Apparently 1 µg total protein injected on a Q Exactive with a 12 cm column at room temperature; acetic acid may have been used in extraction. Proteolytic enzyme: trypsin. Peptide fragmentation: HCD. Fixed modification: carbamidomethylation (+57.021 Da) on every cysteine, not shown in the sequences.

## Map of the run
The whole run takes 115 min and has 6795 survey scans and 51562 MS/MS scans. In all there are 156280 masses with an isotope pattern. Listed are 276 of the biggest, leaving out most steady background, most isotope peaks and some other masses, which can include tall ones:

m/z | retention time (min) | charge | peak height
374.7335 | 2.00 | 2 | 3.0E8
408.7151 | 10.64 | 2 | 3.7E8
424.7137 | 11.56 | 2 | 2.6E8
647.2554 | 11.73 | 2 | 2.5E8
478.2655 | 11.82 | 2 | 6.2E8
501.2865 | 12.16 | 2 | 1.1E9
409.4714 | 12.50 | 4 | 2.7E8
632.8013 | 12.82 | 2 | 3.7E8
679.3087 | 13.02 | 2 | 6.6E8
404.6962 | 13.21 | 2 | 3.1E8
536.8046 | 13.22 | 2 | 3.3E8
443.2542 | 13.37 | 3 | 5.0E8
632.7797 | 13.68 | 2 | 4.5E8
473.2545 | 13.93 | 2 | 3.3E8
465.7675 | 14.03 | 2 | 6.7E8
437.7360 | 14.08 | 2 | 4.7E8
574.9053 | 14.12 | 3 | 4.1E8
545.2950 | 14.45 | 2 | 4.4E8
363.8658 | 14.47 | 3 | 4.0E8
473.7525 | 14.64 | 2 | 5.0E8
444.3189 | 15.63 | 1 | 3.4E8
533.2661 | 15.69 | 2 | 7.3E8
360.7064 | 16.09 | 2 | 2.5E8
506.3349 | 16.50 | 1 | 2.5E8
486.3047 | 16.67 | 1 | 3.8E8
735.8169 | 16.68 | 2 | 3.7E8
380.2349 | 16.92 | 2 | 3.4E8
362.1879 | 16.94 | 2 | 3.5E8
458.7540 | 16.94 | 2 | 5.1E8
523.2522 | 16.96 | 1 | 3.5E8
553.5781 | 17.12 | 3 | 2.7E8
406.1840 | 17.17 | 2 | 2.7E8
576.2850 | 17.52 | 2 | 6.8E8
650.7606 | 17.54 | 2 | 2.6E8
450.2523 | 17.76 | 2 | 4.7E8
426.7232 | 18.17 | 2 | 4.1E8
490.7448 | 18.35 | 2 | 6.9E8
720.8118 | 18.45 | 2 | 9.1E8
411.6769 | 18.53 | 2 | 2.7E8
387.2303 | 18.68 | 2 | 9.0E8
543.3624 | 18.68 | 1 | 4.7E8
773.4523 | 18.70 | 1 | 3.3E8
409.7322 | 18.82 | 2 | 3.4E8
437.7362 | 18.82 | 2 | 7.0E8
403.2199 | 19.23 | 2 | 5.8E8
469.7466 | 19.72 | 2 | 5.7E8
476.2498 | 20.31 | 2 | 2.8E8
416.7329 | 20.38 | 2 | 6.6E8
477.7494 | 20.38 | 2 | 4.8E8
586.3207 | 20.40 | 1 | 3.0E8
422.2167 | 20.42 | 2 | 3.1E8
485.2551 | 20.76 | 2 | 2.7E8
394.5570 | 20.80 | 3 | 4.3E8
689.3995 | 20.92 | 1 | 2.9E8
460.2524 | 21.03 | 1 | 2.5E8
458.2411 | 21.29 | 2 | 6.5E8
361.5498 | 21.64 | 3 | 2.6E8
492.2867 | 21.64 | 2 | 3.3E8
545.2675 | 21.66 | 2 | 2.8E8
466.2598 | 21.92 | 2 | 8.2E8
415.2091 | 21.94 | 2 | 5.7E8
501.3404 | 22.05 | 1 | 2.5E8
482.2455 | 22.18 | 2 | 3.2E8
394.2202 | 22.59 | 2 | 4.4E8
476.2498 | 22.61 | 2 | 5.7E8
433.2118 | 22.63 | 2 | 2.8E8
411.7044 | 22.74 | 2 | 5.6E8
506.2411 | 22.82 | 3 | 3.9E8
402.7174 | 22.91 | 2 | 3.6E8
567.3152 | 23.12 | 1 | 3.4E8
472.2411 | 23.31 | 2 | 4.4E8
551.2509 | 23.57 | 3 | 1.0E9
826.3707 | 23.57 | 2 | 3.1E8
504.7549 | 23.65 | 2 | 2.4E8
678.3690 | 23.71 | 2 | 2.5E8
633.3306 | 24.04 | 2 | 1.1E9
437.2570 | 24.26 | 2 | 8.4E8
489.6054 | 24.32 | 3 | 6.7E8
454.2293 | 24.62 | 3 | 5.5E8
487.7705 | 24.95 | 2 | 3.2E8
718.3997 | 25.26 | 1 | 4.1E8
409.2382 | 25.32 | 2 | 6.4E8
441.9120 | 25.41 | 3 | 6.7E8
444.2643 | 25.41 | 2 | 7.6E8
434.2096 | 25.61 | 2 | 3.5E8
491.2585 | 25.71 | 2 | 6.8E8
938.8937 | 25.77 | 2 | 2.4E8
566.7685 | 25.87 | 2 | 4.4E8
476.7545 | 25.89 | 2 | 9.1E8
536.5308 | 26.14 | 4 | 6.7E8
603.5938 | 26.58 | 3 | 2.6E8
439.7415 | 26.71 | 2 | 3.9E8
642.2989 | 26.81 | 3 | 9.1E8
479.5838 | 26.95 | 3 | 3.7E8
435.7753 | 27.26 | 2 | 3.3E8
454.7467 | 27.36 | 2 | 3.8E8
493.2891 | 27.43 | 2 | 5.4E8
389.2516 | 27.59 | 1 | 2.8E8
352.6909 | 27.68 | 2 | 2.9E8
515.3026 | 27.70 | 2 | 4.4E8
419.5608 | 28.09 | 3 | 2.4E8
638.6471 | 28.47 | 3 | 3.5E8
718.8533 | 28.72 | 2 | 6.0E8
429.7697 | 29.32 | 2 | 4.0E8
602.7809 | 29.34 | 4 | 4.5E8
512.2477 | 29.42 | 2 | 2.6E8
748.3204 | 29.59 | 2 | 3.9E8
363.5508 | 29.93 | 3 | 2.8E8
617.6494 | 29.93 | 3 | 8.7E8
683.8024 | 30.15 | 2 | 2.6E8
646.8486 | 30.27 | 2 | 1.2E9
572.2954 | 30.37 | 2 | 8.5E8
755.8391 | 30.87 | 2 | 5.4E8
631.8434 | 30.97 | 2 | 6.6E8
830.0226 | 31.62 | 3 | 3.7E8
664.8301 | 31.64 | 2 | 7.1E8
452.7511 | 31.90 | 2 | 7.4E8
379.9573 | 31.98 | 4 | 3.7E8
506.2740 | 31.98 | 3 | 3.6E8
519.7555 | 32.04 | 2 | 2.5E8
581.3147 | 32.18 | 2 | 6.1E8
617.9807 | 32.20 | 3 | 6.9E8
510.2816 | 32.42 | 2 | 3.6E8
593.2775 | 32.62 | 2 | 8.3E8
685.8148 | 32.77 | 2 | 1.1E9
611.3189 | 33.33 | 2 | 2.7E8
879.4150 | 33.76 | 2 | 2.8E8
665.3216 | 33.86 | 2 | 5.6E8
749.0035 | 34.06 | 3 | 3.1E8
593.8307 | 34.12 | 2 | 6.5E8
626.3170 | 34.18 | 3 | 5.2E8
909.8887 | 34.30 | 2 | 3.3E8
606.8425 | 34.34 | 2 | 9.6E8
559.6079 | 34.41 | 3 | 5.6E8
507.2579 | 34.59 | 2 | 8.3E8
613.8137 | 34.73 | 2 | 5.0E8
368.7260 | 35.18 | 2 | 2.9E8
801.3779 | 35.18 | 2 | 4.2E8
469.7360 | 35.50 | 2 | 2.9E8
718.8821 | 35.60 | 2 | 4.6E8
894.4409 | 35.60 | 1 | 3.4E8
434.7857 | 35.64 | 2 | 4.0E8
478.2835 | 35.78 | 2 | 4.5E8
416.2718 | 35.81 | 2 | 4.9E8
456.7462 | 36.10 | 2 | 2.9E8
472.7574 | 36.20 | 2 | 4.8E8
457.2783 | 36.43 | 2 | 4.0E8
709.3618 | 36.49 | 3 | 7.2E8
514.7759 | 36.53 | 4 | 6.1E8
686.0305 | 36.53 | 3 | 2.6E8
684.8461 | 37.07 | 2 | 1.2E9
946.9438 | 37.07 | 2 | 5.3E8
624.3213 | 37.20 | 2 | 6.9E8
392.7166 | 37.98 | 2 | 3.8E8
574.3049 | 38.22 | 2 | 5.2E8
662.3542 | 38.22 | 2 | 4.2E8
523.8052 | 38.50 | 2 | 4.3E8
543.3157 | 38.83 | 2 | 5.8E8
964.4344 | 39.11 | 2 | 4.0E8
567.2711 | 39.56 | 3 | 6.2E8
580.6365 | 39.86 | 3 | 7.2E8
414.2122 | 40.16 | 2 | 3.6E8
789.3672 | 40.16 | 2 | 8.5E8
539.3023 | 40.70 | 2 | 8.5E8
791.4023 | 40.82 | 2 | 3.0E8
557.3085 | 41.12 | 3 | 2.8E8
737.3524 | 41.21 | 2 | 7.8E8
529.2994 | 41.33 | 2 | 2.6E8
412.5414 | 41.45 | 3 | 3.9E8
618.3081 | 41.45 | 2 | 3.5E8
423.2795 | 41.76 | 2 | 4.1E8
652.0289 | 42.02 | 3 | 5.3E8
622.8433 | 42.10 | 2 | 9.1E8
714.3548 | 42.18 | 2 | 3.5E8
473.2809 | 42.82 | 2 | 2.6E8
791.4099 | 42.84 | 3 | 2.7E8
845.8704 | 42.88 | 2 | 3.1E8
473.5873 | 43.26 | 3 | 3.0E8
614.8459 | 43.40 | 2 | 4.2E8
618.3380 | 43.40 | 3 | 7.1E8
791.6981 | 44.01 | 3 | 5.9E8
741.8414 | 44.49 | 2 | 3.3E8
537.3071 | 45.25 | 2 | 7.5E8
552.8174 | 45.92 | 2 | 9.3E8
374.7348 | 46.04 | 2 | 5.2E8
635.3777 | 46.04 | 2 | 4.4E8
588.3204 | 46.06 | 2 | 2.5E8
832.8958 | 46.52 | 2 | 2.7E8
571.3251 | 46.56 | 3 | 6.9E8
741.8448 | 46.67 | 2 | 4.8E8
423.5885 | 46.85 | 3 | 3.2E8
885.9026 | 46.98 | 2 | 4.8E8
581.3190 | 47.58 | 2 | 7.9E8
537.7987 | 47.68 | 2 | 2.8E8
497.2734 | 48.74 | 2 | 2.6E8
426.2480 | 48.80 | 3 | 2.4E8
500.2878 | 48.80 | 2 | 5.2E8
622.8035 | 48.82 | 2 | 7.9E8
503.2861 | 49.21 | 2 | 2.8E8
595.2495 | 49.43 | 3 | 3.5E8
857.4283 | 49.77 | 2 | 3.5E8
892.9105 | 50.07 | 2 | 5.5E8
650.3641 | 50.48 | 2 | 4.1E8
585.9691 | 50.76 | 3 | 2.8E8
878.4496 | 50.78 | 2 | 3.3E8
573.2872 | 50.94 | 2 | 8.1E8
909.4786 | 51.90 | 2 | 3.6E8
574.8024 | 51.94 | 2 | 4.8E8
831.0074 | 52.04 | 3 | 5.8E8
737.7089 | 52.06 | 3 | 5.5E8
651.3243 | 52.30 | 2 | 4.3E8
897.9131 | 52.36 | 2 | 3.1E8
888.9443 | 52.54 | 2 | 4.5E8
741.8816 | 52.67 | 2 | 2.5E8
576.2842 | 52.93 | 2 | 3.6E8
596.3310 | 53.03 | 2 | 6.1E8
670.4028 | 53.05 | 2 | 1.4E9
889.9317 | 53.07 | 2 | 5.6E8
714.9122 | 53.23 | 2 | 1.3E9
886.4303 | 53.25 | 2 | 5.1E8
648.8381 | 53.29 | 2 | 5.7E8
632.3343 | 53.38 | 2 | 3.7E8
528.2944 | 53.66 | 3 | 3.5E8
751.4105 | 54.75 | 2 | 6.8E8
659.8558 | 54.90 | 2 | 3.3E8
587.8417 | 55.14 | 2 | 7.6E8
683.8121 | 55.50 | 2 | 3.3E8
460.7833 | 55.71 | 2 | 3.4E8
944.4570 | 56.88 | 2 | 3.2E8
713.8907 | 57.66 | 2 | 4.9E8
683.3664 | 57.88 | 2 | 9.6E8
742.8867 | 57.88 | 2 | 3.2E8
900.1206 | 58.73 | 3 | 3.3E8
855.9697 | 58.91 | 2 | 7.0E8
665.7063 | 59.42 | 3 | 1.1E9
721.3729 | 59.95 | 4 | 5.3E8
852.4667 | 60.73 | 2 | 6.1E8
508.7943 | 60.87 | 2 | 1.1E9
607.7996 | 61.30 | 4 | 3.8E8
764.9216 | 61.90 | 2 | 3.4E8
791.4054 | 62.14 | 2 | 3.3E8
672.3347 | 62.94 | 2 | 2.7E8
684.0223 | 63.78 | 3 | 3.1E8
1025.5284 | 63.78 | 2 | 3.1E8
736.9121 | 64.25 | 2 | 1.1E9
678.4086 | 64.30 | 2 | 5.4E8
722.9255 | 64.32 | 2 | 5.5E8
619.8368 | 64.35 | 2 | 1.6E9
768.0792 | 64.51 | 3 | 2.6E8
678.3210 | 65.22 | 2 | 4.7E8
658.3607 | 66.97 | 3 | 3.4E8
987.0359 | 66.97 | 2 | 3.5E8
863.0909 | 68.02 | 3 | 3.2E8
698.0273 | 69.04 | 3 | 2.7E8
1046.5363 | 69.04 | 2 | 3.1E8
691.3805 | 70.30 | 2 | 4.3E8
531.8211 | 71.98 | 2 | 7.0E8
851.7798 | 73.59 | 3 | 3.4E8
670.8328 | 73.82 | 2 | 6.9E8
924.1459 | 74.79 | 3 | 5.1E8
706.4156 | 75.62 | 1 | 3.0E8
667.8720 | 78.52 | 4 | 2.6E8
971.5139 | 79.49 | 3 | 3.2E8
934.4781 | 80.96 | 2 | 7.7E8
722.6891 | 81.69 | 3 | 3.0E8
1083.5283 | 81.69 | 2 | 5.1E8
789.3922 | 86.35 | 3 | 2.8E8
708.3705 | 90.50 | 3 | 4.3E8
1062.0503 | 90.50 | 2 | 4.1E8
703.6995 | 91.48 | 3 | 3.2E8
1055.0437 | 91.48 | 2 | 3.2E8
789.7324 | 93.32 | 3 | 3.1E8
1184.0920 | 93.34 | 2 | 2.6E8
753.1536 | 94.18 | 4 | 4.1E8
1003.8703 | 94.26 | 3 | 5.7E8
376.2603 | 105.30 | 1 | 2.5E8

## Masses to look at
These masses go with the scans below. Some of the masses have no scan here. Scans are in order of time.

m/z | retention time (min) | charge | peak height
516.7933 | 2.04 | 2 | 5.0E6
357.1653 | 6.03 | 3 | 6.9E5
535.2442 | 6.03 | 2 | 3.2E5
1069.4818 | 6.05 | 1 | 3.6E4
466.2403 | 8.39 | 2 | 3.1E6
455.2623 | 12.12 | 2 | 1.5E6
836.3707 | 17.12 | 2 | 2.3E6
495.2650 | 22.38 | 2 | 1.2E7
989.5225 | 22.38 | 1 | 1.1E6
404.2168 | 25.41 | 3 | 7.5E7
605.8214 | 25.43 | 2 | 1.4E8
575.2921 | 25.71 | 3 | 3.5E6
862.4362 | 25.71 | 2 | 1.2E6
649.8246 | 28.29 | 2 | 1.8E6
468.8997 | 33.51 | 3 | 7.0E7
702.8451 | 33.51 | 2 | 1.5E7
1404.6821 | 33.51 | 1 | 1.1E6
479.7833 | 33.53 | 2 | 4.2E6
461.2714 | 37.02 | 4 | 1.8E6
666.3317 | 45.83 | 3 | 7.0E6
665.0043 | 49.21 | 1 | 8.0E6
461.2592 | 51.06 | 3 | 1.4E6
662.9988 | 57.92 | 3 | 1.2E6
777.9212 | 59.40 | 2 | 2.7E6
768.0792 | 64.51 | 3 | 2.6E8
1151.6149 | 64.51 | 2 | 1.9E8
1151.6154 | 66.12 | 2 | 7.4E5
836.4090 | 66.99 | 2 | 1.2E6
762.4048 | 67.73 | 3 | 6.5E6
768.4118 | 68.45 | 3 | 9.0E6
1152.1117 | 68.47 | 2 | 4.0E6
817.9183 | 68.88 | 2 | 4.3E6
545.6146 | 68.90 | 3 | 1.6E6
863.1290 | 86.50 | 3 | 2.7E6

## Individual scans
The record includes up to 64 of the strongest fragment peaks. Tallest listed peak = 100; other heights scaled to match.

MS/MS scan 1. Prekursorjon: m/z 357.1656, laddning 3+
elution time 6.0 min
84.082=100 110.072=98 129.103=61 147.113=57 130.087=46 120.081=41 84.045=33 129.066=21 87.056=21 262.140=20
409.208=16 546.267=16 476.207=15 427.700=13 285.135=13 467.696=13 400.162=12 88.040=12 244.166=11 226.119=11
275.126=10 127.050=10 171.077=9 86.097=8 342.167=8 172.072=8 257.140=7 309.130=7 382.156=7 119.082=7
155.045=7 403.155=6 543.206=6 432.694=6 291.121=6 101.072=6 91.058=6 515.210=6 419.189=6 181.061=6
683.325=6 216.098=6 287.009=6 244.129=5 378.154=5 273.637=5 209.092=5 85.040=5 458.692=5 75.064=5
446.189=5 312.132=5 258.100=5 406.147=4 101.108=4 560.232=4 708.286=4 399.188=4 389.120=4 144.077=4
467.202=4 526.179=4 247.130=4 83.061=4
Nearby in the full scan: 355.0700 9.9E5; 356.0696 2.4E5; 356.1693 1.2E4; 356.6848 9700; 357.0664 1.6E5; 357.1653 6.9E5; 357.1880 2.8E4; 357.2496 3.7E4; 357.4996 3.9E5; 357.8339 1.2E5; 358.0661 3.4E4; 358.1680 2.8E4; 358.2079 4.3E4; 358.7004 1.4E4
Ranked matches:
#1 TNGNHHFDK, confident, 99%
Matched peaks:
- 84.08: imm K-NH3
- 110.07: imm H
- 129.10: y1-H2O
- 147.11: y1
- 130.09: y1-NH3
- 120.08: imm F
- 87.06: imm N
- 262.14: y2
- 409.21: y3
- 546.27: y4
- 476.21: y8-NH3^2
- 427.70: y7^2
- 285.14: internal HF
- 400.16: internal HFD
- 88.04: imm D
- 275.13: internal HH
- 342.17: y5^2
- 172.07: internal NG
- 257.14: internal HF-CO
- 309.13: internal GNH
- 419.19: y7-NH3^2
- 683.33: y5
- 216.10: b2
- 244.13: y2-H2O
- 273.64: y4^2
- 446.19: internal GNHH
- 101.11: imm K
- 399.19: y6^2
- 144.08: internal NG-CO
- 247.13: internal HH-CO

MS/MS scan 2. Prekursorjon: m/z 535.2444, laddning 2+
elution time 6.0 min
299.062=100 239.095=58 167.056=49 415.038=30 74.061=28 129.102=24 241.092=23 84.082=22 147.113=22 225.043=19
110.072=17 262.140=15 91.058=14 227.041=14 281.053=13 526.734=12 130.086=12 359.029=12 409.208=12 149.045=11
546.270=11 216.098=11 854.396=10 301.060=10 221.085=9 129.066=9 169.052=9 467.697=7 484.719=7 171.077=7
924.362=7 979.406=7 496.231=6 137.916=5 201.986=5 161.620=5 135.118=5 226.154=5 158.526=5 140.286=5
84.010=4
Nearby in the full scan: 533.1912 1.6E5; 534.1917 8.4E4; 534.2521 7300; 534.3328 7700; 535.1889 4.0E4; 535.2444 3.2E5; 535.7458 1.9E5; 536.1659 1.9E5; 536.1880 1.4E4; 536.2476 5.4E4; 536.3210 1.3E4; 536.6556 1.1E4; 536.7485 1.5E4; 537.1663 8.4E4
The same neutral mass as scan 1, at another charge and at about the same time. The peaks in common include that scan's b2, y1, y2, y3 and y4.
Ranked matches:
#1 TNGNHHFDK, confident, 99%
Matched peaks:
- 74.06: a1
- 129.10: y1-H2O
- 84.08: imm K-NH3
- 147.11: y1
- 110.07: imm H
- 262.14: y2
- 526.73: precursor-NH3^2
- 130.09: y1-NH3
- 409.21: y3
- 546.27: y4
- 216.10: b2
- 854.40: y7
- 484.72: y8^2

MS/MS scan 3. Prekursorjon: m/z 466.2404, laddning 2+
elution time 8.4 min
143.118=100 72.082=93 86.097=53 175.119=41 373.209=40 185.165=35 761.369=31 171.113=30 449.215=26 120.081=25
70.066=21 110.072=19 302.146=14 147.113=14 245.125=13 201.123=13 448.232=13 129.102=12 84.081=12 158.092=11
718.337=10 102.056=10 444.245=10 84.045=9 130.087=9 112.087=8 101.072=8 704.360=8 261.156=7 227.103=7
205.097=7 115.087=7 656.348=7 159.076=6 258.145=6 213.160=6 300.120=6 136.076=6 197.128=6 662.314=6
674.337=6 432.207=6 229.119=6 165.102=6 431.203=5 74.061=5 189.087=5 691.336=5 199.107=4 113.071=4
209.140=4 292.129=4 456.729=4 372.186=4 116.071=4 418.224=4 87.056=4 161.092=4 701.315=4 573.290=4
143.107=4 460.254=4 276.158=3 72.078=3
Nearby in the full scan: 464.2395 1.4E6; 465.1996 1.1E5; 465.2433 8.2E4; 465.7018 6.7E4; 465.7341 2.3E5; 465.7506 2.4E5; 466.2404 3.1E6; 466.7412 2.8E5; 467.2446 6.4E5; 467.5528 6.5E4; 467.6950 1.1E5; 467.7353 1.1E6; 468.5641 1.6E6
Ranked matches:
#1 AVSTEAPEK, confident, 99%
Matched peaks:
- 143.12: a2
- 72.08: imm V
- 373.21: y3
- 761.37: y7
- 171.11: b2
- 70.07: imm P
- 147.11: y1
- 129.10: y1-H2O
- 84.08: imm K-NH3
- 102.06: imm E
- 444.25: y4
- 84.05: imm E-H2O
- 130.09: y1-NH3
- 227.10: internal PE
- 258.15: b3
- 674.34: y6
- 74.06: imm T
- 189.09: internal ST
- 199.11: internal PE-CO
- 372.19: y7-H2O^2
- 161.09: internal ST-CO
- 573.29: y5
- 276.16: y2

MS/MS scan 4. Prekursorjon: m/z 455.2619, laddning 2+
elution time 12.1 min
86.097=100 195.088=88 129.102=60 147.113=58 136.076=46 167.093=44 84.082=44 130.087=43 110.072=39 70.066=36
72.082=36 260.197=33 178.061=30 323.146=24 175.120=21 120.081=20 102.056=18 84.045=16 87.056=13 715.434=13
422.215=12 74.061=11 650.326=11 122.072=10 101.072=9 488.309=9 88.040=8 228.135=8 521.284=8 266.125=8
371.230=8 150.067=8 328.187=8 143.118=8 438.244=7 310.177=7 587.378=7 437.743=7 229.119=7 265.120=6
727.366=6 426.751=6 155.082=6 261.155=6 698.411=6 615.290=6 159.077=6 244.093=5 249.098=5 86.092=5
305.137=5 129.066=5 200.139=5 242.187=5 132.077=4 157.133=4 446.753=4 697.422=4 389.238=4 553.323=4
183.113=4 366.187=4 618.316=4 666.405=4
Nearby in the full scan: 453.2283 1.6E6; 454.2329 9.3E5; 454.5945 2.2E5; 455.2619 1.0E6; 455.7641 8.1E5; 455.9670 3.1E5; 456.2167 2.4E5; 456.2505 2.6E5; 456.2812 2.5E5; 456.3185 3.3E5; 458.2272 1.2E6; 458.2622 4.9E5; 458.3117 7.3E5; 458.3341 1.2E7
Ranked matches:
#1 GHQVVELK, confident, 99%
Matched peaks:
- 86.10: imm L/I
- 195.09: b2
- 129.10: y1-H2O
- 147.11: y1
- 167.09: a2
- 84.08: imm K-NH3
- 130.09: y1-NH3
- 110.07: imm H
- 72.08: imm V
- 260.20: y2
- 323.15: b3
- 102.06: imm E
- 84.05: imm E-H2O
- 715.43: y6
- 422.22: b4
- 650.33: b6
- 101.07: imm Q
- 488.31: y4
- 228.14: internal QV
- 521.28: b5
- 266.13: internal HQ
- 371.23: y3-H2O
- 328.19: internal VVE
- 310.18: internal VVE-H2O
- 587.38: y5
- 229.12: internal VE
- 426.75: y7^2
- 698.41: y6-NH3
- 305.14: b3-H2O
- 200.14: internal QV-CO
- 242.19: y2-H2O
- 446.75: precursor-NH3^2
- 697.42: y6-H2O
- 389.24: y3

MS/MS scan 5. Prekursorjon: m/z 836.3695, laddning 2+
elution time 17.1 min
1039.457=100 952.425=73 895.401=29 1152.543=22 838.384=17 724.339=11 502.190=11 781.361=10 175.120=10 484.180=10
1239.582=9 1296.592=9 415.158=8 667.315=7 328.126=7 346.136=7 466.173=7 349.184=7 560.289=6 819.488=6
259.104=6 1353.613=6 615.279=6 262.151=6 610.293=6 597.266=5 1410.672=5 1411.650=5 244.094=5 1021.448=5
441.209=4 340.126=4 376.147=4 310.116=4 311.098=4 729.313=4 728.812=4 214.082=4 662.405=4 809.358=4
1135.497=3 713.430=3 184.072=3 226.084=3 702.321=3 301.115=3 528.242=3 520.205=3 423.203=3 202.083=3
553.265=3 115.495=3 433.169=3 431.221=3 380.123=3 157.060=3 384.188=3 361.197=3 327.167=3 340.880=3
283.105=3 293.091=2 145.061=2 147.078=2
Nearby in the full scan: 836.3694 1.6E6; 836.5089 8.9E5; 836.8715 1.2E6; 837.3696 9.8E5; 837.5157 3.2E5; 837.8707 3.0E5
Ranked matches:
#1 SSSGGGSLSGGGGGGGGFSSR, confident, 99%
Matched peaks:
- 1039.46: y13
- 952.43: y12
- 895.40: y11
- 1152.54: y14
- 838.38: y10
- 724.34: y8
- 502.19: b7-H2O
- 781.36: y9
- 175.12: y1
- 1239.58: y15
- 1296.59: y16
- 415.16: b6-H2O
- 667.32: y7
- 349.18: y3
- 259.10: internal SGGG
- 1353.61: y17
- 615.28: b8-H2O
- 262.15: y2
- 610.29: y6
- 244.09: b3-H2O
- 1021.45: y13-H2O
- 376.15: b5
- 184.07: internal SGG-H2O
- 301.12: b4-H2O
- 520.21: b7
- 202.08: internal SGG
- 433.17: b6
- 157.06: b2-H2O
- 145.06: internal SG
- 147.08: a2

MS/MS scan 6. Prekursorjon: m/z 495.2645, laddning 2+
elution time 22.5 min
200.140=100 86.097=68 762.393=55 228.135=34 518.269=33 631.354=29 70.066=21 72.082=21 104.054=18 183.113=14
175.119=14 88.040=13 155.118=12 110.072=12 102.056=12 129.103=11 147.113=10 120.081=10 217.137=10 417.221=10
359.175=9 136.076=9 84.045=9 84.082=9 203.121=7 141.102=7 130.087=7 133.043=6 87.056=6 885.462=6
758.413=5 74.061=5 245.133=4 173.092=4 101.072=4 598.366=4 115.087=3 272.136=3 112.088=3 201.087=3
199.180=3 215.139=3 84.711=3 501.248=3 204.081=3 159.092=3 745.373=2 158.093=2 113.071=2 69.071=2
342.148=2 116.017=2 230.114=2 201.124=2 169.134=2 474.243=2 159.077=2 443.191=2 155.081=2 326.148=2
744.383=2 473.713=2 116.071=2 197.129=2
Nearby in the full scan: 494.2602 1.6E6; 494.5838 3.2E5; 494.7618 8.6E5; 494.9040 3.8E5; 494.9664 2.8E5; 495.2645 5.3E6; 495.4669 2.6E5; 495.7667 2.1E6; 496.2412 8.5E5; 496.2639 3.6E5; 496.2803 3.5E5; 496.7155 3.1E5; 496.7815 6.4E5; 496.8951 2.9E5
Ranked matches:
#1 NIMITGANR, confident, 99%
Matched peaks:
- 200.14: a2
- 86.10: imm L/I
- 762.39: y7
- 228.14: b2
- 518.27: y5
- 631.35: y6
- 104.05: imm M
- 175.12: y1
- 217.14: internal IM-CO
- 417.22: y4
- 359.18: b3
- 87.06: a1
- 74.06: imm T
- 245.13: internal IM
- 272.14: y2-NH3
- 112.09: imm R-NH3
- 215.14: internal IT
- 745.37: y7-NH3
- 158.09: y1-NH3
- 342.15: b3-NH3
- 230.11: internal TGA
- 159.08: internal TG
- 744.38: y7-H2O
- 197.13: internal IT-H2O

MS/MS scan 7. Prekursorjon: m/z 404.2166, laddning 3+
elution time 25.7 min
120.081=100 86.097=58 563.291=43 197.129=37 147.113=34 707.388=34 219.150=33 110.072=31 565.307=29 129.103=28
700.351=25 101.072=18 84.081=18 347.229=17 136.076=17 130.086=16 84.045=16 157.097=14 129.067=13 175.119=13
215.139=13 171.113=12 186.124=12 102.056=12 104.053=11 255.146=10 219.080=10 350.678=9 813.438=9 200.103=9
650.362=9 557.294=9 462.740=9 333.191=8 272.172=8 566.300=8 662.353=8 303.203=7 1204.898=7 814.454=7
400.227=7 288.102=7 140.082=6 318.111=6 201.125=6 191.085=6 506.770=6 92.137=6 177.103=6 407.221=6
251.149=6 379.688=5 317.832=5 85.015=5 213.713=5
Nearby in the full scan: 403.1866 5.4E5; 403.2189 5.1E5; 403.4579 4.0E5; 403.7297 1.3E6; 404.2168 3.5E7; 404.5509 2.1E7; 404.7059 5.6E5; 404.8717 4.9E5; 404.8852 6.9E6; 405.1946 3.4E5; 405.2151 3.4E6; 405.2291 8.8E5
Ranked matches:
#1 PTAQIHYQPR, confident, 99%
Matched peaks:
- 86.10: imm L/I
- 563.29: y4
- 110.07: imm H
- 700.35: y5
- 101.07: imm Q
- 136.08: imm Y
- 84.05: imm Q-NH3
- 175.12: y1
- 171.11: a2
- 255.15: y2-NH3
- 350.68: y5^2
- 813.44: y6
- 557.29: y9^2
- 462.74: y7-NH3^2
- 272.17: y2
- 400.23: y3
- 506.77: y8^2
- 407.22: y6^2

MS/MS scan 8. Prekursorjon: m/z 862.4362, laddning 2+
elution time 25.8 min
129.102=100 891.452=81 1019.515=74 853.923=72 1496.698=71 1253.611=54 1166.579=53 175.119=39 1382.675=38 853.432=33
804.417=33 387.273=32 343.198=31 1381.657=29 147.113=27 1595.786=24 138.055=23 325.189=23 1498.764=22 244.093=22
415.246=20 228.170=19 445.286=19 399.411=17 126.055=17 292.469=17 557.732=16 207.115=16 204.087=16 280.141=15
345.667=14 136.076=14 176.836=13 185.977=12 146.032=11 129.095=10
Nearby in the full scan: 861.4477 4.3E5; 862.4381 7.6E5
Ranked matches:
#1 KVDQSFQSTSNDVIR, confident, 99%
Matched peaks:
- 891.45: y8
- 1019.52: y9
- 853.92: precursor-NH3^2
- 1496.70: y13
- 1253.61: y11
- 1166.58: y10
- 175.12: y1
- 853.43: precursor-H2O^2
- 804.42: y7
- 387.27: y3
- 343.20: b3
- 1381.66: y12
- 1595.79: y14
- 325.19: b3-H2O
- 244.09: internal DQ
- 228.17: b2

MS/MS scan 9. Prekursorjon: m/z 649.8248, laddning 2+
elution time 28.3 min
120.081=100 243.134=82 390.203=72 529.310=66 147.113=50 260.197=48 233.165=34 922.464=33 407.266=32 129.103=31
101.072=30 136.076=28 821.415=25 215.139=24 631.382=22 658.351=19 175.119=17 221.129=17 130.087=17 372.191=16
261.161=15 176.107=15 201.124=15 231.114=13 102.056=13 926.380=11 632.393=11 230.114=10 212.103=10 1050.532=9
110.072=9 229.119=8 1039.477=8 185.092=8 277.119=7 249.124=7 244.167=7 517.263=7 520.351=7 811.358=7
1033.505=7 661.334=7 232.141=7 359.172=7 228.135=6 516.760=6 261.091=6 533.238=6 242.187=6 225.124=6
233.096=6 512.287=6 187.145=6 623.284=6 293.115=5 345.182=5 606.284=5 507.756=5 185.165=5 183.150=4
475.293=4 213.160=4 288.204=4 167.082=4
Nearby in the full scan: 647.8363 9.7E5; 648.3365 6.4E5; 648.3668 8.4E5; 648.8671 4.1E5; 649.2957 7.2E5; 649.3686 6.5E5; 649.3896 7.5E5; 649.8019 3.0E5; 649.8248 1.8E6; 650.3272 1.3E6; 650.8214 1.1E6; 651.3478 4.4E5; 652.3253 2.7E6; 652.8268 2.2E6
Ranked matches:
#1 FTQTYEPGSIR, confident, 99%
Matched peaks:
- 120.08: imm F
- 529.31: y5
- 922.46: y8
- 101.07: imm Q
- 136.08: imm Y
- 821.42: y7
- 658.35: y6
- 175.12: y1
- 221.13: a2
- 231.11: b2-H2O
- 102.06: imm E
- 1050.53: y9
- 249.12: b2
- 517.26: y9-H2O^2+i
- 1033.51: y9-NH3
- 359.17: b3-H2O
- 516.76: y9-H2O^2
- 512.29: y5-NH3
- 623.28: b5-H2O
- 288.20: y2

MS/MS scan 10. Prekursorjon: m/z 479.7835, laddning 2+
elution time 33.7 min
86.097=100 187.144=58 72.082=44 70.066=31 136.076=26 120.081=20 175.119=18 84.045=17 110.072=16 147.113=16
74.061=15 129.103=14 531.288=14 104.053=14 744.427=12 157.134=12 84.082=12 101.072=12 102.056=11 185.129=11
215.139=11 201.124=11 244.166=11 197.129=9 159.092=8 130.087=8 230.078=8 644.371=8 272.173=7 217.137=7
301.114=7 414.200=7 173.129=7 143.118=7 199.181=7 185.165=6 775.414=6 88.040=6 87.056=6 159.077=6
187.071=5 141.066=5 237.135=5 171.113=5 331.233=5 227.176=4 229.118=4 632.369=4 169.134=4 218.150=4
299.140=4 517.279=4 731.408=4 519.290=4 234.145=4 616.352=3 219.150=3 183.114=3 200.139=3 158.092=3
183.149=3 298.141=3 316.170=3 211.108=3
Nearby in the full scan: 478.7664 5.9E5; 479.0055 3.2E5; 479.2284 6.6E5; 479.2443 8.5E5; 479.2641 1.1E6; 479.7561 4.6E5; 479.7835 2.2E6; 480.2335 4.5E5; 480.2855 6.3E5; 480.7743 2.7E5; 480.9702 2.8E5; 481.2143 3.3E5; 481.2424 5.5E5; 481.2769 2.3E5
Ranked matches:
#1 TLDANILAK, confident, 98%
Matched peaks:
- 86.10: imm L/I
- 187.14: a2
- 147.11: y1
- 74.06: a1
- 129.10: y1-H2O
- 744.43: y7
- 84.08: imm K-NH3
- 215.14: b2
- 201.12: y2-NH3
- 197.13: b2-H2O
- 130.09: y1-NH3
- 301.11: internal DAN
- 414.20: internal LDAN
- 88.04: imm D
- 87.06: imm N
- 331.23: y3
- 218.15: y2
- 200.14: y2-H2O

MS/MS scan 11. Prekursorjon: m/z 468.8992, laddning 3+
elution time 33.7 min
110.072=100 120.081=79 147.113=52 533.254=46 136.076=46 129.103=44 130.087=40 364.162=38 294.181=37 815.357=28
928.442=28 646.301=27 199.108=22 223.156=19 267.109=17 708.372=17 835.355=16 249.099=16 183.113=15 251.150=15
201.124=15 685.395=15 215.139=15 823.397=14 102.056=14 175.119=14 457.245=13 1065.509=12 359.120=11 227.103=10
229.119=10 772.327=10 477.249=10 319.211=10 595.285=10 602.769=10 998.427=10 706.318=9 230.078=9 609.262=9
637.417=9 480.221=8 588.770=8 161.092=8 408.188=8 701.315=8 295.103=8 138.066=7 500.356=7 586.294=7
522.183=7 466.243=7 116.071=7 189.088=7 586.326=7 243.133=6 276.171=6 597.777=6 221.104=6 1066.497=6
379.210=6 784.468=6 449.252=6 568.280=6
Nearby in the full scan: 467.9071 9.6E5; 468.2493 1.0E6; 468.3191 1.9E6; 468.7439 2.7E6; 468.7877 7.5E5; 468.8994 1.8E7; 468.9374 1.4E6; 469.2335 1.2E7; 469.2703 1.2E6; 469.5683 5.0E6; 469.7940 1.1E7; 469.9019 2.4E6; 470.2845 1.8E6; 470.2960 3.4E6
Ranked matches:
#1 IPEHINDEYFK, confident, 99%
Matched peaks:
- 110.07: imm H
- 120.08: imm F
- 147.11: y1
- 533.25: y8^2
- 136.08: imm Y
- 129.10: y1-H2O
- 130.09: y1-NH3
- 364.16: internal PEH
- 294.18: y2
- 815.36: y6
- 928.44: y7
- 646.30: y10^2
- 199.11: internal PE-CO
- 223.16: internal HI-CO
- 267.11: internal EH
- 249.10: internal EH-H2O
- 251.15: internal HI
- 102.06: imm E
- 457.25: y3
- 1065.51: y8
- 359.12: internal NDE
- 227.10: internal PE
- 477.25: b4
- 706.32: internal PEHIND
- 230.08: internal ND
- 480.22: internal HIND
- 588.77: y9-H2O^2
- 701.32: y5
- 586.29: y4
- 522.18: internal NDEY
- 276.17: y2-H2O
- 597.78: y9^2
- 449.25: a4
- 568.28: y4-H2O

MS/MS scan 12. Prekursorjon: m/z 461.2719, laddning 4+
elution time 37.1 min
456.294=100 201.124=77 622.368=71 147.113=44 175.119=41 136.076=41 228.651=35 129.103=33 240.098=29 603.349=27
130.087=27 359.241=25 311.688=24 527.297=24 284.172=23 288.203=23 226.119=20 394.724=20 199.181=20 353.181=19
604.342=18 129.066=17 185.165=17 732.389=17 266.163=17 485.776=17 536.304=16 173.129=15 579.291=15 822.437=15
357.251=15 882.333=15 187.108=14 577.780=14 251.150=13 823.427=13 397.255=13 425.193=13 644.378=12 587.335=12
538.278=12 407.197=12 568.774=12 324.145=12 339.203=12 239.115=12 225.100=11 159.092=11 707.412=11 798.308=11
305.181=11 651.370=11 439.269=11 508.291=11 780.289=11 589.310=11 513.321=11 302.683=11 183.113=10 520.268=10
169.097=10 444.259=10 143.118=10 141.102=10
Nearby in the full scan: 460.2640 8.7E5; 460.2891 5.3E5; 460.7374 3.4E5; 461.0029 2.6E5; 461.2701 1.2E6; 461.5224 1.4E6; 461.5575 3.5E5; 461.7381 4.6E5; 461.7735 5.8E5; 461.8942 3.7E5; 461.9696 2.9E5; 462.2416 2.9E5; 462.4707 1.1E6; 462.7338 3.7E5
Ranked matches:
#1 QQLIVSHVTTIPQIHK, probable, 90%
Matched peaks:
- 622.37: y5
- 147.11: y1
- 129.10: y1-H2O
- 240.10: b2-NH3
- 130.09: y1-NH3
- 311.69: y5^2
- 284.17: y2
- 394.72: b7-H2O^2
- 353.18: b3-NH3
- 266.16: y2-H2O
- 397.26: y3
- 587.34: y10^2
- 339.20: internal IPQ
- 239.12: b2-H2O
- 508.29: y4-NH3
- 444.26: b8-H2O^2

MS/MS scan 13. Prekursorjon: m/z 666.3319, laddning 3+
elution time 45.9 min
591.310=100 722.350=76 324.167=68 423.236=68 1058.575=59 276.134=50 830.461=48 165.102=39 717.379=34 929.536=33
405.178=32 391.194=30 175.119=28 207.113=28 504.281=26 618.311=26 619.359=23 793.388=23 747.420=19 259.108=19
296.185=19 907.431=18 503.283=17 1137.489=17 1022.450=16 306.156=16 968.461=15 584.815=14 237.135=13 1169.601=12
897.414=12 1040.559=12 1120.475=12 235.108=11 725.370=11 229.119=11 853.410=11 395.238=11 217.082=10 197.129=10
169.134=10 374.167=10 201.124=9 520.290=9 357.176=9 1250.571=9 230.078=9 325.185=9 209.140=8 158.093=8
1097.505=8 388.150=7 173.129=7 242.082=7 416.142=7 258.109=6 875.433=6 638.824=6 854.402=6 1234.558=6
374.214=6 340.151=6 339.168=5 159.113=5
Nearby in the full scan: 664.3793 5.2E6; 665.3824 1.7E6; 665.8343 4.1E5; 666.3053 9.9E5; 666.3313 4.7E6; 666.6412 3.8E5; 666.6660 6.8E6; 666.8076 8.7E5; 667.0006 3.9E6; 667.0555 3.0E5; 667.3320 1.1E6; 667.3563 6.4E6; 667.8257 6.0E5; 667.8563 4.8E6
Ranked matches:
#1 SVHVPVQLDDNAMSISER, confident, 99%
Matched peaks:
- 591.31: y5
- 722.35: y6
- 324.17: b3
- 423.24: b4
- 391.19: y3
- 175.12: y1
- 504.28: y4
- 619.36: b6
- 793.39: y7
- 747.42: b7
- 907.43: y8
- 1137.49: y10
- 1022.45: y9
- 306.16: b3-H2O
- 237.14: internal VH
- 229.12: internal LD
- 395.24: a4
- 217.08: internal SE
- 197.13: internal VP
- 169.13: internal VP-CO
- 374.17: y3-NH3
- 201.12: internal SI
- 520.29: b5
- 357.18: internal QLD
- 1250.57: y11
- 230.08: internal DN
- 325.19: internal PVQ
- 209.14: internal VH-CO
- 158.09: y1-NH3
- 173.13: internal SI-CO
- 416.14: internal DDNA
- 374.21: b7^2
- 159.11: a2

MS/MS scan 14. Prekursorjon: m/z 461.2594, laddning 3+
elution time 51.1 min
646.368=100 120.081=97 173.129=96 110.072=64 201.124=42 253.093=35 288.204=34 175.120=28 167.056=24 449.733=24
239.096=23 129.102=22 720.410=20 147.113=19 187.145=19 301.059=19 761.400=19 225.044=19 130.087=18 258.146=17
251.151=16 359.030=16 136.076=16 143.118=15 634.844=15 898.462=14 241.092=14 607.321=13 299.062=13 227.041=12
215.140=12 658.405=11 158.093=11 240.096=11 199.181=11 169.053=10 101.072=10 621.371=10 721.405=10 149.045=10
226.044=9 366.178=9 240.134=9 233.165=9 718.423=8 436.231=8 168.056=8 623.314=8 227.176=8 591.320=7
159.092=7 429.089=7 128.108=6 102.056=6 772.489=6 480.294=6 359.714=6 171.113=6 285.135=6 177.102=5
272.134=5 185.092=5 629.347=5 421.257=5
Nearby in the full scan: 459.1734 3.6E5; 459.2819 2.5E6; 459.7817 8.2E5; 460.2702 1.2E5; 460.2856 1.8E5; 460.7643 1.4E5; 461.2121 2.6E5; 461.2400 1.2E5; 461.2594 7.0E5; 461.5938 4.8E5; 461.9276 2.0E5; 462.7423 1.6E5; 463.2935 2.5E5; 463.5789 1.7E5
Ranked matches:
#1 LSGLLHDPLFNR, confident, 99%
Matched peaks:
- 646.37: y5
- 120.08: imm F
- 173.13: a2
- 110.07: imm H
- 201.12: b2
- 253.09: internal HD
- 175.12: y1
- 449.73: y7^2
- 761.40: y6
- 258.15: b3
- 251.15: internal LH
- 143.12: internal GL-CO
- 634.84: y11^2
- 898.46: y7
- 158.09: y1-NH3
- 199.18: internal LL-CO
- 621.37: b6
- 366.18: internal LHD
- 240.13: b3-H2O
- 436.23: y3
- 227.18: internal LL
- 591.32: y10^2
- 171.11: internal GL
- 272.13: y2-NH3
- 629.35: y5-NH3
- 421.26: internal GLLH

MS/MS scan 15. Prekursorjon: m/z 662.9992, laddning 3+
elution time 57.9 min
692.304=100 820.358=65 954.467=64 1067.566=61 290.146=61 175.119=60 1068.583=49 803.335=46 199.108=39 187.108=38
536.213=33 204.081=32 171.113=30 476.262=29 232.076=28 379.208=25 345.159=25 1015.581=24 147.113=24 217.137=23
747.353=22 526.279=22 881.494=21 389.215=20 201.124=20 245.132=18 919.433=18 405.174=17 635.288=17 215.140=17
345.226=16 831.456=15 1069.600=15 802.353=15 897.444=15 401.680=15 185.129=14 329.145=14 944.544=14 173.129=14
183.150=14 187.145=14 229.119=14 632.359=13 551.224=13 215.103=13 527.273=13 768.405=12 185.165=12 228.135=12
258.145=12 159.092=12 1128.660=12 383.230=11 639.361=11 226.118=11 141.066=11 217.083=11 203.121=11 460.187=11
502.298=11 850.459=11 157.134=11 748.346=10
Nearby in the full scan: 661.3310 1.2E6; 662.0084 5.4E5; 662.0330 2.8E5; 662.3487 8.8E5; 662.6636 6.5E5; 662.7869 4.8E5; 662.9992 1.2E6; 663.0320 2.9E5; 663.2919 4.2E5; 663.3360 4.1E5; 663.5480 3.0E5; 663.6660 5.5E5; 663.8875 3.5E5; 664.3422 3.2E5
Ranked matches:
#1 LQHFIEEGLVQGVMDDR with an M+1 precursor, confident, 99%
Matched peaks:
- 692.30: y6
- 820.36: y7
- 954.47: b8
- 1067.57: b9
- 290.15: y2
- 175.12: y1
- 803.34: y7-NH3
- 536.21: y4
- 171.11: internal GL
- 379.21: b3
- 526.28: b4
- 919.43: y8
- 405.17: y3
- 635.29: y5
- 802.35: y7-H2O
- 897.44: b7
- 401.68: y7-H2O^2
- 768.41: b6
- 228.14: internal VQ
- 639.36: b5

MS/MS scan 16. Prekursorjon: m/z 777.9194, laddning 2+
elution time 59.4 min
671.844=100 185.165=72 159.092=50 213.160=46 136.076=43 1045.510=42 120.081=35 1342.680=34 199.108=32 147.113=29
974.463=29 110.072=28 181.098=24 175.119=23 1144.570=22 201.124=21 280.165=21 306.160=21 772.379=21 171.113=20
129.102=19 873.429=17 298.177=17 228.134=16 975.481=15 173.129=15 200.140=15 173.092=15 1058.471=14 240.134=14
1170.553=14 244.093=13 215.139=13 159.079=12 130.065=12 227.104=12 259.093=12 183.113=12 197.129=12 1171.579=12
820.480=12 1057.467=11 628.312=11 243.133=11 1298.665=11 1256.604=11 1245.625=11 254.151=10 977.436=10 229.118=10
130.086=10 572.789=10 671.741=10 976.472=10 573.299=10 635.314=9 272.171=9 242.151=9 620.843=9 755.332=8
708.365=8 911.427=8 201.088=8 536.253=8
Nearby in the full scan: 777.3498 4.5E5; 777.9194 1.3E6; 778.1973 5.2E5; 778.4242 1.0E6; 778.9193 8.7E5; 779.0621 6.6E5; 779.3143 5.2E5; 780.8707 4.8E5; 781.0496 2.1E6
Ranked matches:
#1 IVPTVATTHVTEMR, confident, 99%
Matched peaks:
- 671.84: y12^2
- 185.17: a2
- 213.16: b2
- 1045.51: y9
- 1342.68: y12
- 199.11: internal PT
- 974.46: y8
- 110.07: imm H
- 181.10: internal PT-H2O
- 175.12: y1
- 1144.57: y10
- 201.12: internal TV
- 280.17: internal VPT-H2O
- 306.16: y2
- 772.38: y6
- 171.11: internal VA
- 873.43: y7
- 298.18: internal VPT
- 173.13: internal TV-CO
- 173.09: internal AT
- 183.11: internal TV-H2O
- 197.13: internal VP
- 1245.63: y11
- 572.79: y10^2
- 635.31: y5
- 536.25: y4

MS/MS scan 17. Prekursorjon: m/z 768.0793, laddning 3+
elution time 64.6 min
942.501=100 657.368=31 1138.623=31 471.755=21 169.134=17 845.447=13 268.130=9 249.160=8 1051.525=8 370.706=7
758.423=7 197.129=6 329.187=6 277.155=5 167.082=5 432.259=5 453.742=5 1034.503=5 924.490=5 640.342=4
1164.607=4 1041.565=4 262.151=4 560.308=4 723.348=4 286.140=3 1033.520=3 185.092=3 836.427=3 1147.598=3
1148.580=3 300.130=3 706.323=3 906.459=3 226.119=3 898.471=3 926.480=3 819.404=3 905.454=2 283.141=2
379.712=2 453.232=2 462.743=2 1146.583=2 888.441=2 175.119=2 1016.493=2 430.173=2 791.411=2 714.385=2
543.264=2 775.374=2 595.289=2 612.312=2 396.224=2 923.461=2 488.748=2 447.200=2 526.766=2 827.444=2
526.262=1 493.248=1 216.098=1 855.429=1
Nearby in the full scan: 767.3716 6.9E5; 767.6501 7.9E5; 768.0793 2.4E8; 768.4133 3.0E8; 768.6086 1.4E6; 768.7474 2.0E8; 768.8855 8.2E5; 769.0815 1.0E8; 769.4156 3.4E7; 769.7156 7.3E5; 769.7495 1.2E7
Ranked matches:
#1 YLFNGQLSAGLPVPSTPQGISR, confident, 99%
Matched peaks:
- 942.50: y9
- 657.37: y6
- 1138.62: y11
- 471.76: y9^2
- 169.13: internal PV-CO
- 845.45: y8
- 268.13: internal PST-H2O
- 249.16: a2
- 1051.53: b10
- 370.71: y7-H2O^2
- 758.42: y7
- 197.13: internal PV
- 329.19: y6^2
- 277.16: b2
- 167.08: internal PS-H2O
- 432.26: y4
- 1034.50: b10-NH3
- 924.49: y9-H2O
- 640.34: y6-NH3
- 1164.61: b11
- 1041.57: y10
- 262.15: y2
- 723.35: b6
- 286.14: internal PST
- 1033.52: b10-H2O
- 185.09: internal PS
- 836.43: b7
- 300.13: internal NGQ
- 706.32: b6-NH3
- 906.46: b8-H2O+i
- 226.12: internal PQ
- 819.40: b7-NH3
- 905.45: b8-H2O
- 283.14: internal PQG
- 379.71: y7^2
- 175.12: y1
- 595.29: b5
- 396.22: a3
- 923.46: b8
- 447.20: internal FNGQ
- 827.44: y8-H2O
- 216.10: internal SAG

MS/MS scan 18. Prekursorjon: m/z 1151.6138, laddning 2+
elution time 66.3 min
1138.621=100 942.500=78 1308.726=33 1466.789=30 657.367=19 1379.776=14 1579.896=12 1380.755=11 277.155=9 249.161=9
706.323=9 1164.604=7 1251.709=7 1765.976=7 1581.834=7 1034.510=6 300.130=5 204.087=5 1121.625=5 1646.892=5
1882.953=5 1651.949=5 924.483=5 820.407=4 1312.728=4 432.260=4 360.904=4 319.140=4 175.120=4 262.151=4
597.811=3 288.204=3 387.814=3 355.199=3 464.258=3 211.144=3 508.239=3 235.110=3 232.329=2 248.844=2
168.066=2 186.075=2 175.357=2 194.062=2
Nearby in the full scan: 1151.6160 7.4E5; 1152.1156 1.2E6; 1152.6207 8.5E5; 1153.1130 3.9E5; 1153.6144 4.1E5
Same neutral mass as scan 17, at another charge, but 2 min later. The peaks in common include that scan's b2, b11, y1, y2, y4, y6, y9 and y11.
Ranked matches:
#1 YLFNGQLSAGLPVPSTPQGISR, confident, 99%
Matched peaks:
- 1138.62: y11
- 942.50: y9
- 1308.73: y13
- 1466.79: y15
- 657.37: y6
- 1379.78: y14
- 1579.90: y16
- 277.16: b2
- 249.16: a2
- 706.32: b6-NH3
- 1164.60: b11
- 1251.71: y12
- 300.13: internal NGQ
- 924.48: y9-H2O
- 432.26: y4
- 319.14: internal FNG
- 175.12: y1
- 262.15: y2
- 211.14: internal LP

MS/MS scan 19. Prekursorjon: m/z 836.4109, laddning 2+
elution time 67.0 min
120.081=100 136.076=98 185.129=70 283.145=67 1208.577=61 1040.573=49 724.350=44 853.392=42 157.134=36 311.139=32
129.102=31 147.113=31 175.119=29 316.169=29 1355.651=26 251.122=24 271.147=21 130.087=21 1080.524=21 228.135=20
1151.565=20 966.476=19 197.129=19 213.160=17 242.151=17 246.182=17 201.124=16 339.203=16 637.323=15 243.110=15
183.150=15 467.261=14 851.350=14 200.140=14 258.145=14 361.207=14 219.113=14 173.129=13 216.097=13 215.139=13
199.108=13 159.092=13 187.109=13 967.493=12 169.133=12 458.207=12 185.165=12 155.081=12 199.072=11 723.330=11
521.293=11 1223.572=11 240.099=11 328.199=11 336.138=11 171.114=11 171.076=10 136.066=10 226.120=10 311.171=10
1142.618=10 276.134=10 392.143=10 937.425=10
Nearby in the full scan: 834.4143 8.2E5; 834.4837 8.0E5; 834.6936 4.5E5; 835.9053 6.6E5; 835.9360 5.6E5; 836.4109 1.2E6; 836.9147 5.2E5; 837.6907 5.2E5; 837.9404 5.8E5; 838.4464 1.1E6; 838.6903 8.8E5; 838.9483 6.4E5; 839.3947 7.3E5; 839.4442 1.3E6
Ranked matches:
#1 LAMFGANIESFEDVK with an M+1 precursor, confident, 99%
Matched peaks:
- 120.08: imm F
- 185.13: b2
- 1208.58: y11
- 724.35: y6
- 853.39: y7
- 157.13: a2
- 129.10: y1-H2O
- 147.11: y1
- 316.17: b3
- 1355.65: y12
- 130.09: y1-NH3
- 1080.52: y9
- 1151.57: y10
- 966.48: y8
- 246.18: y2
- 637.32: y5
- 243.11: internal GAN
- 361.21: y3
- 336.14: internal MFG
- 276.13: internal FGA
- 392.14: internal FED

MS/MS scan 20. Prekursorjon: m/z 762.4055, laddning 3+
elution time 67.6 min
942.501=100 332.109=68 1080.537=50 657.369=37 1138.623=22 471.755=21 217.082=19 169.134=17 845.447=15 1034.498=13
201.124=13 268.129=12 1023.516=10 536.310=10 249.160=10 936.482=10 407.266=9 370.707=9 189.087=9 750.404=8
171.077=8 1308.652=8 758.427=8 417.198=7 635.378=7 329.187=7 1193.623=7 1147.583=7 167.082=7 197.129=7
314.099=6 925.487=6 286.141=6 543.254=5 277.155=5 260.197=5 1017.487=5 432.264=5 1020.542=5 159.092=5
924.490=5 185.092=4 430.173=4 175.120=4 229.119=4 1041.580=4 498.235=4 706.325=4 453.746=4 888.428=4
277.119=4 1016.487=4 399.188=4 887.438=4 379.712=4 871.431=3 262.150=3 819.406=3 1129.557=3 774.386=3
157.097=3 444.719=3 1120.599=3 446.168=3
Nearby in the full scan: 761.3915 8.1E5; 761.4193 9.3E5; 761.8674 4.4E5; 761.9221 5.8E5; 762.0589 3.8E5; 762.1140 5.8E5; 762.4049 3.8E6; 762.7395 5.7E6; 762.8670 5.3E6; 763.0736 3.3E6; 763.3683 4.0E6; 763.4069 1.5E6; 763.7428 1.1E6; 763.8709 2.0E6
Compared with scan 18, the neutral mass is about 17.02 Da lighter. The peaks in common include scan 18's b2, y1, y2, y4, y6, y9 and y11. Moved by the same mass: scan 18's b11 to 1147.58.
Ranked matches:
#1 YLFN[-17.0265]GQLSAGLPVPSTPQGISR, possible, 50%
#2 YLFNGQ[-17.0265]LSAGLPVPSTPQGISR, unlikely, 20%
#3 something else, unlikely, 30%
The fragments leave the site open.
Matched peaks (top candidate):
- 942.50: y9
- 657.37: y6
- 1138.62: y11
- 471.76: y9^2
- 169.13: internal PV-CO
- 845.45: y8
- 1034.50: b10
- 201.12: internal LS
- 268.13: internal PST-H2O
- 249.16: a2
- 407.27: internal LPVP
- 370.71: y7-H2O^2
- 189.09: internal ST
- 171.08: internal ST-H2O
- 758.43: y7
- 329.19: y6^2
- 1147.58: b11
- 167.08: internal PS-H2O
- 197.13: internal PV
- 925.49: y9-NH3
- 286.14: internal PST
- 277.16: b2
- 1017.49: b10-H2O+i
- 432.26: y4
- 924.49: y9-H2O
- 185.09: internal PS
- 430.17: internal FN[-17.0265]GQ
- 175.12: y1
- 1041.58: y10
- 706.33: b6
- 888.43: b8-H2O
- 1016.49: b10-H2O
- 379.71: y7^2
- 262.15: y2
- 819.41: b7
- 1129.56: b11-H2O
- 157.10: internal PS-CO
- 1120.60: y11-H2O

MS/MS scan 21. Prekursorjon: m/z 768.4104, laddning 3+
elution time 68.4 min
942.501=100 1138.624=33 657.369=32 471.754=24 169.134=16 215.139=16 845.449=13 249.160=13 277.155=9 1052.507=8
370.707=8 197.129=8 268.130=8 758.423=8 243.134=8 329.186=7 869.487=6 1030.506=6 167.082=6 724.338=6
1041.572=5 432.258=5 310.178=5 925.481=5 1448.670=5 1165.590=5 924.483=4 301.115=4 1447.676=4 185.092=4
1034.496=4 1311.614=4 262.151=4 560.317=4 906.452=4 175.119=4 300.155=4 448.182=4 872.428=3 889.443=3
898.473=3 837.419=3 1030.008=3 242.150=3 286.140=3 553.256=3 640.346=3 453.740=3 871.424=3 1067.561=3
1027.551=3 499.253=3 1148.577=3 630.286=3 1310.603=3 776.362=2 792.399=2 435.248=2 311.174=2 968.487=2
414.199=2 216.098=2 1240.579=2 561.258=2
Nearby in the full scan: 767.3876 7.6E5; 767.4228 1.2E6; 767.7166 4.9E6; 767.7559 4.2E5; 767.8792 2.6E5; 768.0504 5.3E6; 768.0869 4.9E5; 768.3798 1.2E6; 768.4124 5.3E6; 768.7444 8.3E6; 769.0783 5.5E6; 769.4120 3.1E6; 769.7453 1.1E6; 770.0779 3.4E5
Compared with scan 17, this peptide measures about 0.99 Da heavier. The peaks in common include scan 17's y6, y6^2, y7, y8, y9, y9^2, y10 and y11. Shifted by that mass: scan 17's b6 to 724.34, b7 to 837.42, b10 to 1052.51, b11 to 1165.59.
Ranked matches:
#1 YLFN[+0.9840]GQLSAGLPVPSTPQGISR, probable, 90%
Matched peaks:
- 942.50: y9
- 1138.62: y11
- 657.37: y6
- 471.75: y9^2
- 169.13: internal PV-CO
- 845.45: y8
- 249.16: a2
- 277.16: b2
- 1052.51: b10
- 370.71: y7-H2O^2
- 197.13: internal PV
- 268.13: internal PST-H2O
- 758.42: y7
- 329.19: y6^2
- 167.08: internal PS-H2O
- 724.34: b6
- 1041.57: y10
- 432.26: y4
- 925.48: y9-NH3
- 1165.59: b11
- 924.48: y9-H2O
- 301.12: internal N[+0.9840]GQ
- 185.09: internal PS
- 1034.50: b10-H2O
- 262.15: y2
- 560.32: y5
- 175.12: y1
- 448.18: internal FN[+0.9840]GQ
- 837.42: b7
- 242.15: internal QL
- 286.14: internal PST
- 640.35: y6-NH3
- 414.20: internal N[+0.9840]GQL
- 216.10: internal SAG

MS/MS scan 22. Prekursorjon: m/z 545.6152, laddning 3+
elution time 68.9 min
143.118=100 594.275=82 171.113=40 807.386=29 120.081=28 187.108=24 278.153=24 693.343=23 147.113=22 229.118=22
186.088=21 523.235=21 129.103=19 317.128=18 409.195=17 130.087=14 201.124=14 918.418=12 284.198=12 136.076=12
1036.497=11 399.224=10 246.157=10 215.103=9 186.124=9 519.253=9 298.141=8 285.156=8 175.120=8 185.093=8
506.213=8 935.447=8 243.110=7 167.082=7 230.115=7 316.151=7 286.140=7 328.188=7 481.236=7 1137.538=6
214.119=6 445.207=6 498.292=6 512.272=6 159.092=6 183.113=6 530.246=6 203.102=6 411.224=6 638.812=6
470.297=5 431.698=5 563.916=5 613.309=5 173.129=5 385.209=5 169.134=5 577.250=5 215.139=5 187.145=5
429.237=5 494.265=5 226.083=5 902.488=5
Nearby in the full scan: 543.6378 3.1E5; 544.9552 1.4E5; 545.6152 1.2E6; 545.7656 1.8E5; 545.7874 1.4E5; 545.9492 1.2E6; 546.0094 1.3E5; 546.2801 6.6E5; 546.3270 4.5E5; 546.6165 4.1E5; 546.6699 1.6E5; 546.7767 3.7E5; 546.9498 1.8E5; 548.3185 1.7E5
Ranked matches:
#1 GLLDVTTQNVANMMK, confident, 99%
Matched peaks:
- 143.12: a2
- 594.28: y5
- 171.11: b2
- 807.39: y7
- 187.11: internal DV-CO
- 278.15: y2
- 693.34: y6
- 147.11: y1
- 229.12: internal LD
- 186.09: internal AN
- 523.24: y4
- 129.10: y1-H2O
- 317.13: internal ANM
- 409.20: y3
- 130.09: y1-NH3
- 201.12: internal VT
- 918.42: y8-NH3
- 284.20: b3
- 1036.50: y9
- 399.22: b4
- 215.10: internal DV
- 186.12: internal NV-CO
- 298.14: internal DVT-H2O
- 285.16: internal NVA
- 185.09: internal TT-H2O
- 506.21: y4-NH3
- 935.45: y8
- 243.11: internal QN
- 230.12: internal TQ
- 316.15: internal DVT
- 328.19: internal LDV
- 1137.54: y10
- 214.12: internal NV
- 445.21: internal TTQN
- 498.29: b5
- 183.11: internal VT-H2O
- 203.10: internal TT
- 470.30: a5
- 173.13: internal VT-CO
- 577.25: y5-NH3
- 429.24: internal LDVT

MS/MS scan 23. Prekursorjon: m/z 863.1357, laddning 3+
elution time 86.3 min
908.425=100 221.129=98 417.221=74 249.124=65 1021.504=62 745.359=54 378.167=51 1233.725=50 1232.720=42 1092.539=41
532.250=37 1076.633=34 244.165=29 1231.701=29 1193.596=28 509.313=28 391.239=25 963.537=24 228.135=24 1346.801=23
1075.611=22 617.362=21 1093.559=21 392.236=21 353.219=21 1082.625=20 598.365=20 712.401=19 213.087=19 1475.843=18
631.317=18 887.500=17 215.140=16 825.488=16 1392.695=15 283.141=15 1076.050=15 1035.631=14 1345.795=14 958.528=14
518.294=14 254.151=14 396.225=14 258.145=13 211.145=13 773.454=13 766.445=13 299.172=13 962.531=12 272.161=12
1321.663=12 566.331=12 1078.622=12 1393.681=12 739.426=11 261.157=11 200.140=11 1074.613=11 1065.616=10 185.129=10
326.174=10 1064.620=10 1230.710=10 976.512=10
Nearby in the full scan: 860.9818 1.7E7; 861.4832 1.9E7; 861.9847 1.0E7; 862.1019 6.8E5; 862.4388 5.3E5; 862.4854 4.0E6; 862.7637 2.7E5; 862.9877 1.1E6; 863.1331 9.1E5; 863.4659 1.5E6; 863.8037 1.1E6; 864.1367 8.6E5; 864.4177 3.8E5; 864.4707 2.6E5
Ranked matches:
#1 LGTVGVGLSIAGGIAQTALYNVDGGQR, probable, 90%
Matched peaks:
- 908.43: y8
- 417.22: y4
- 1021.50: y9
- 745.36: y7
- 1092.54: y10
- 532.25: y5
- 244.17: a3
- 1193.60: y11
- 509.31: b6-H2O
- 228.14: internal GGI
- 353.22: b4-H2O
- 1082.63: b13
- 631.32: y6
- 1392.70: y13
- 254.15: b3-H2O
- 258.15: internal GTV
- 766.45: b9-H2O
- 299.17: internal IAGG
- 272.16: b3
- 1321.66: y12
- 566.33: b7-H2O
- 1065.62: b13-H2O+i
- 1064.62: b13-H2O

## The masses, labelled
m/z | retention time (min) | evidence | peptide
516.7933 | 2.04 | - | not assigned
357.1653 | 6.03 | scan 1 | TNGNHHFDK
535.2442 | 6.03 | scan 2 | TNGNHHFDK
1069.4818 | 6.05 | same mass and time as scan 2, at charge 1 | TNGNHHFDK
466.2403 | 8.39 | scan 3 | AVSTEAPEK
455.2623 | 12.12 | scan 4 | GHQVVELK
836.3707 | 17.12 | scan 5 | SSSGGGSLSGGGGGGGGFSSR
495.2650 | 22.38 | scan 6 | NIMITGANR
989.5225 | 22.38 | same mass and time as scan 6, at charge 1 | NIMITGANR
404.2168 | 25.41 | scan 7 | PTAQIHYQPR
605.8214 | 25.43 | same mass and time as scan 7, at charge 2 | PTAQIHYQPR
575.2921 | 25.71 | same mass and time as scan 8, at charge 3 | KVDQSFQSTSNDVIR
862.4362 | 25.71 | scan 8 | KVDQSFQSTSNDVIR
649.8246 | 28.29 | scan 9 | FTQTYEPGSIR
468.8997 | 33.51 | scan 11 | IPEHINDEYFK
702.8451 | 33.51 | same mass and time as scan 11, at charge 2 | IPEHINDEYFK
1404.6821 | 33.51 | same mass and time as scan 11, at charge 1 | IPEHINDEYFK
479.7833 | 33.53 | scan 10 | TLDANILAK
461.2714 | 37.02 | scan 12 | QQLIVSHVTTIPQIHK
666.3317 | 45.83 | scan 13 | SVHVPVQLDDNAMSISER
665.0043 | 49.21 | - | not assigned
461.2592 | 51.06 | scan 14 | LSGLLHDPLFNR
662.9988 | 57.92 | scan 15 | LQHFIEEGLVQGVMDDR with an M+1 precursor
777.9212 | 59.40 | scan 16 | IVPTVATTHVTEMR
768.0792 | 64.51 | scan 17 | YLFNGQLSAGLPVPSTPQGISR
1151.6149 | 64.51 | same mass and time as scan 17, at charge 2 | YLFNGQLSAGLPVPSTPQGISR
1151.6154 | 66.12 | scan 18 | YLFNGQLSAGLPVPSTPQGISR
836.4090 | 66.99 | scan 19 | LAMFGANIESFEDVK with an M+1 precursor
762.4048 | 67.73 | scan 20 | YLFN[-17.0265]GQLSAGLPVPSTPQGISR (uncertain)
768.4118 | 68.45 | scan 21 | YLFN[+0.9840]GQLSAGLPVPSTPQGISR
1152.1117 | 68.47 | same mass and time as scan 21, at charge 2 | YLFN[+0.9840]GQLSAGLPVPSTPQGISR
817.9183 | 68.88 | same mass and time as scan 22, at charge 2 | GLLDVTTQNVANMMK
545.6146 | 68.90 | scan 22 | GLLDVTTQNVANMMK
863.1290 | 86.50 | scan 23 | LGTVGVGLSIAGGIAQTALYNVDGGQR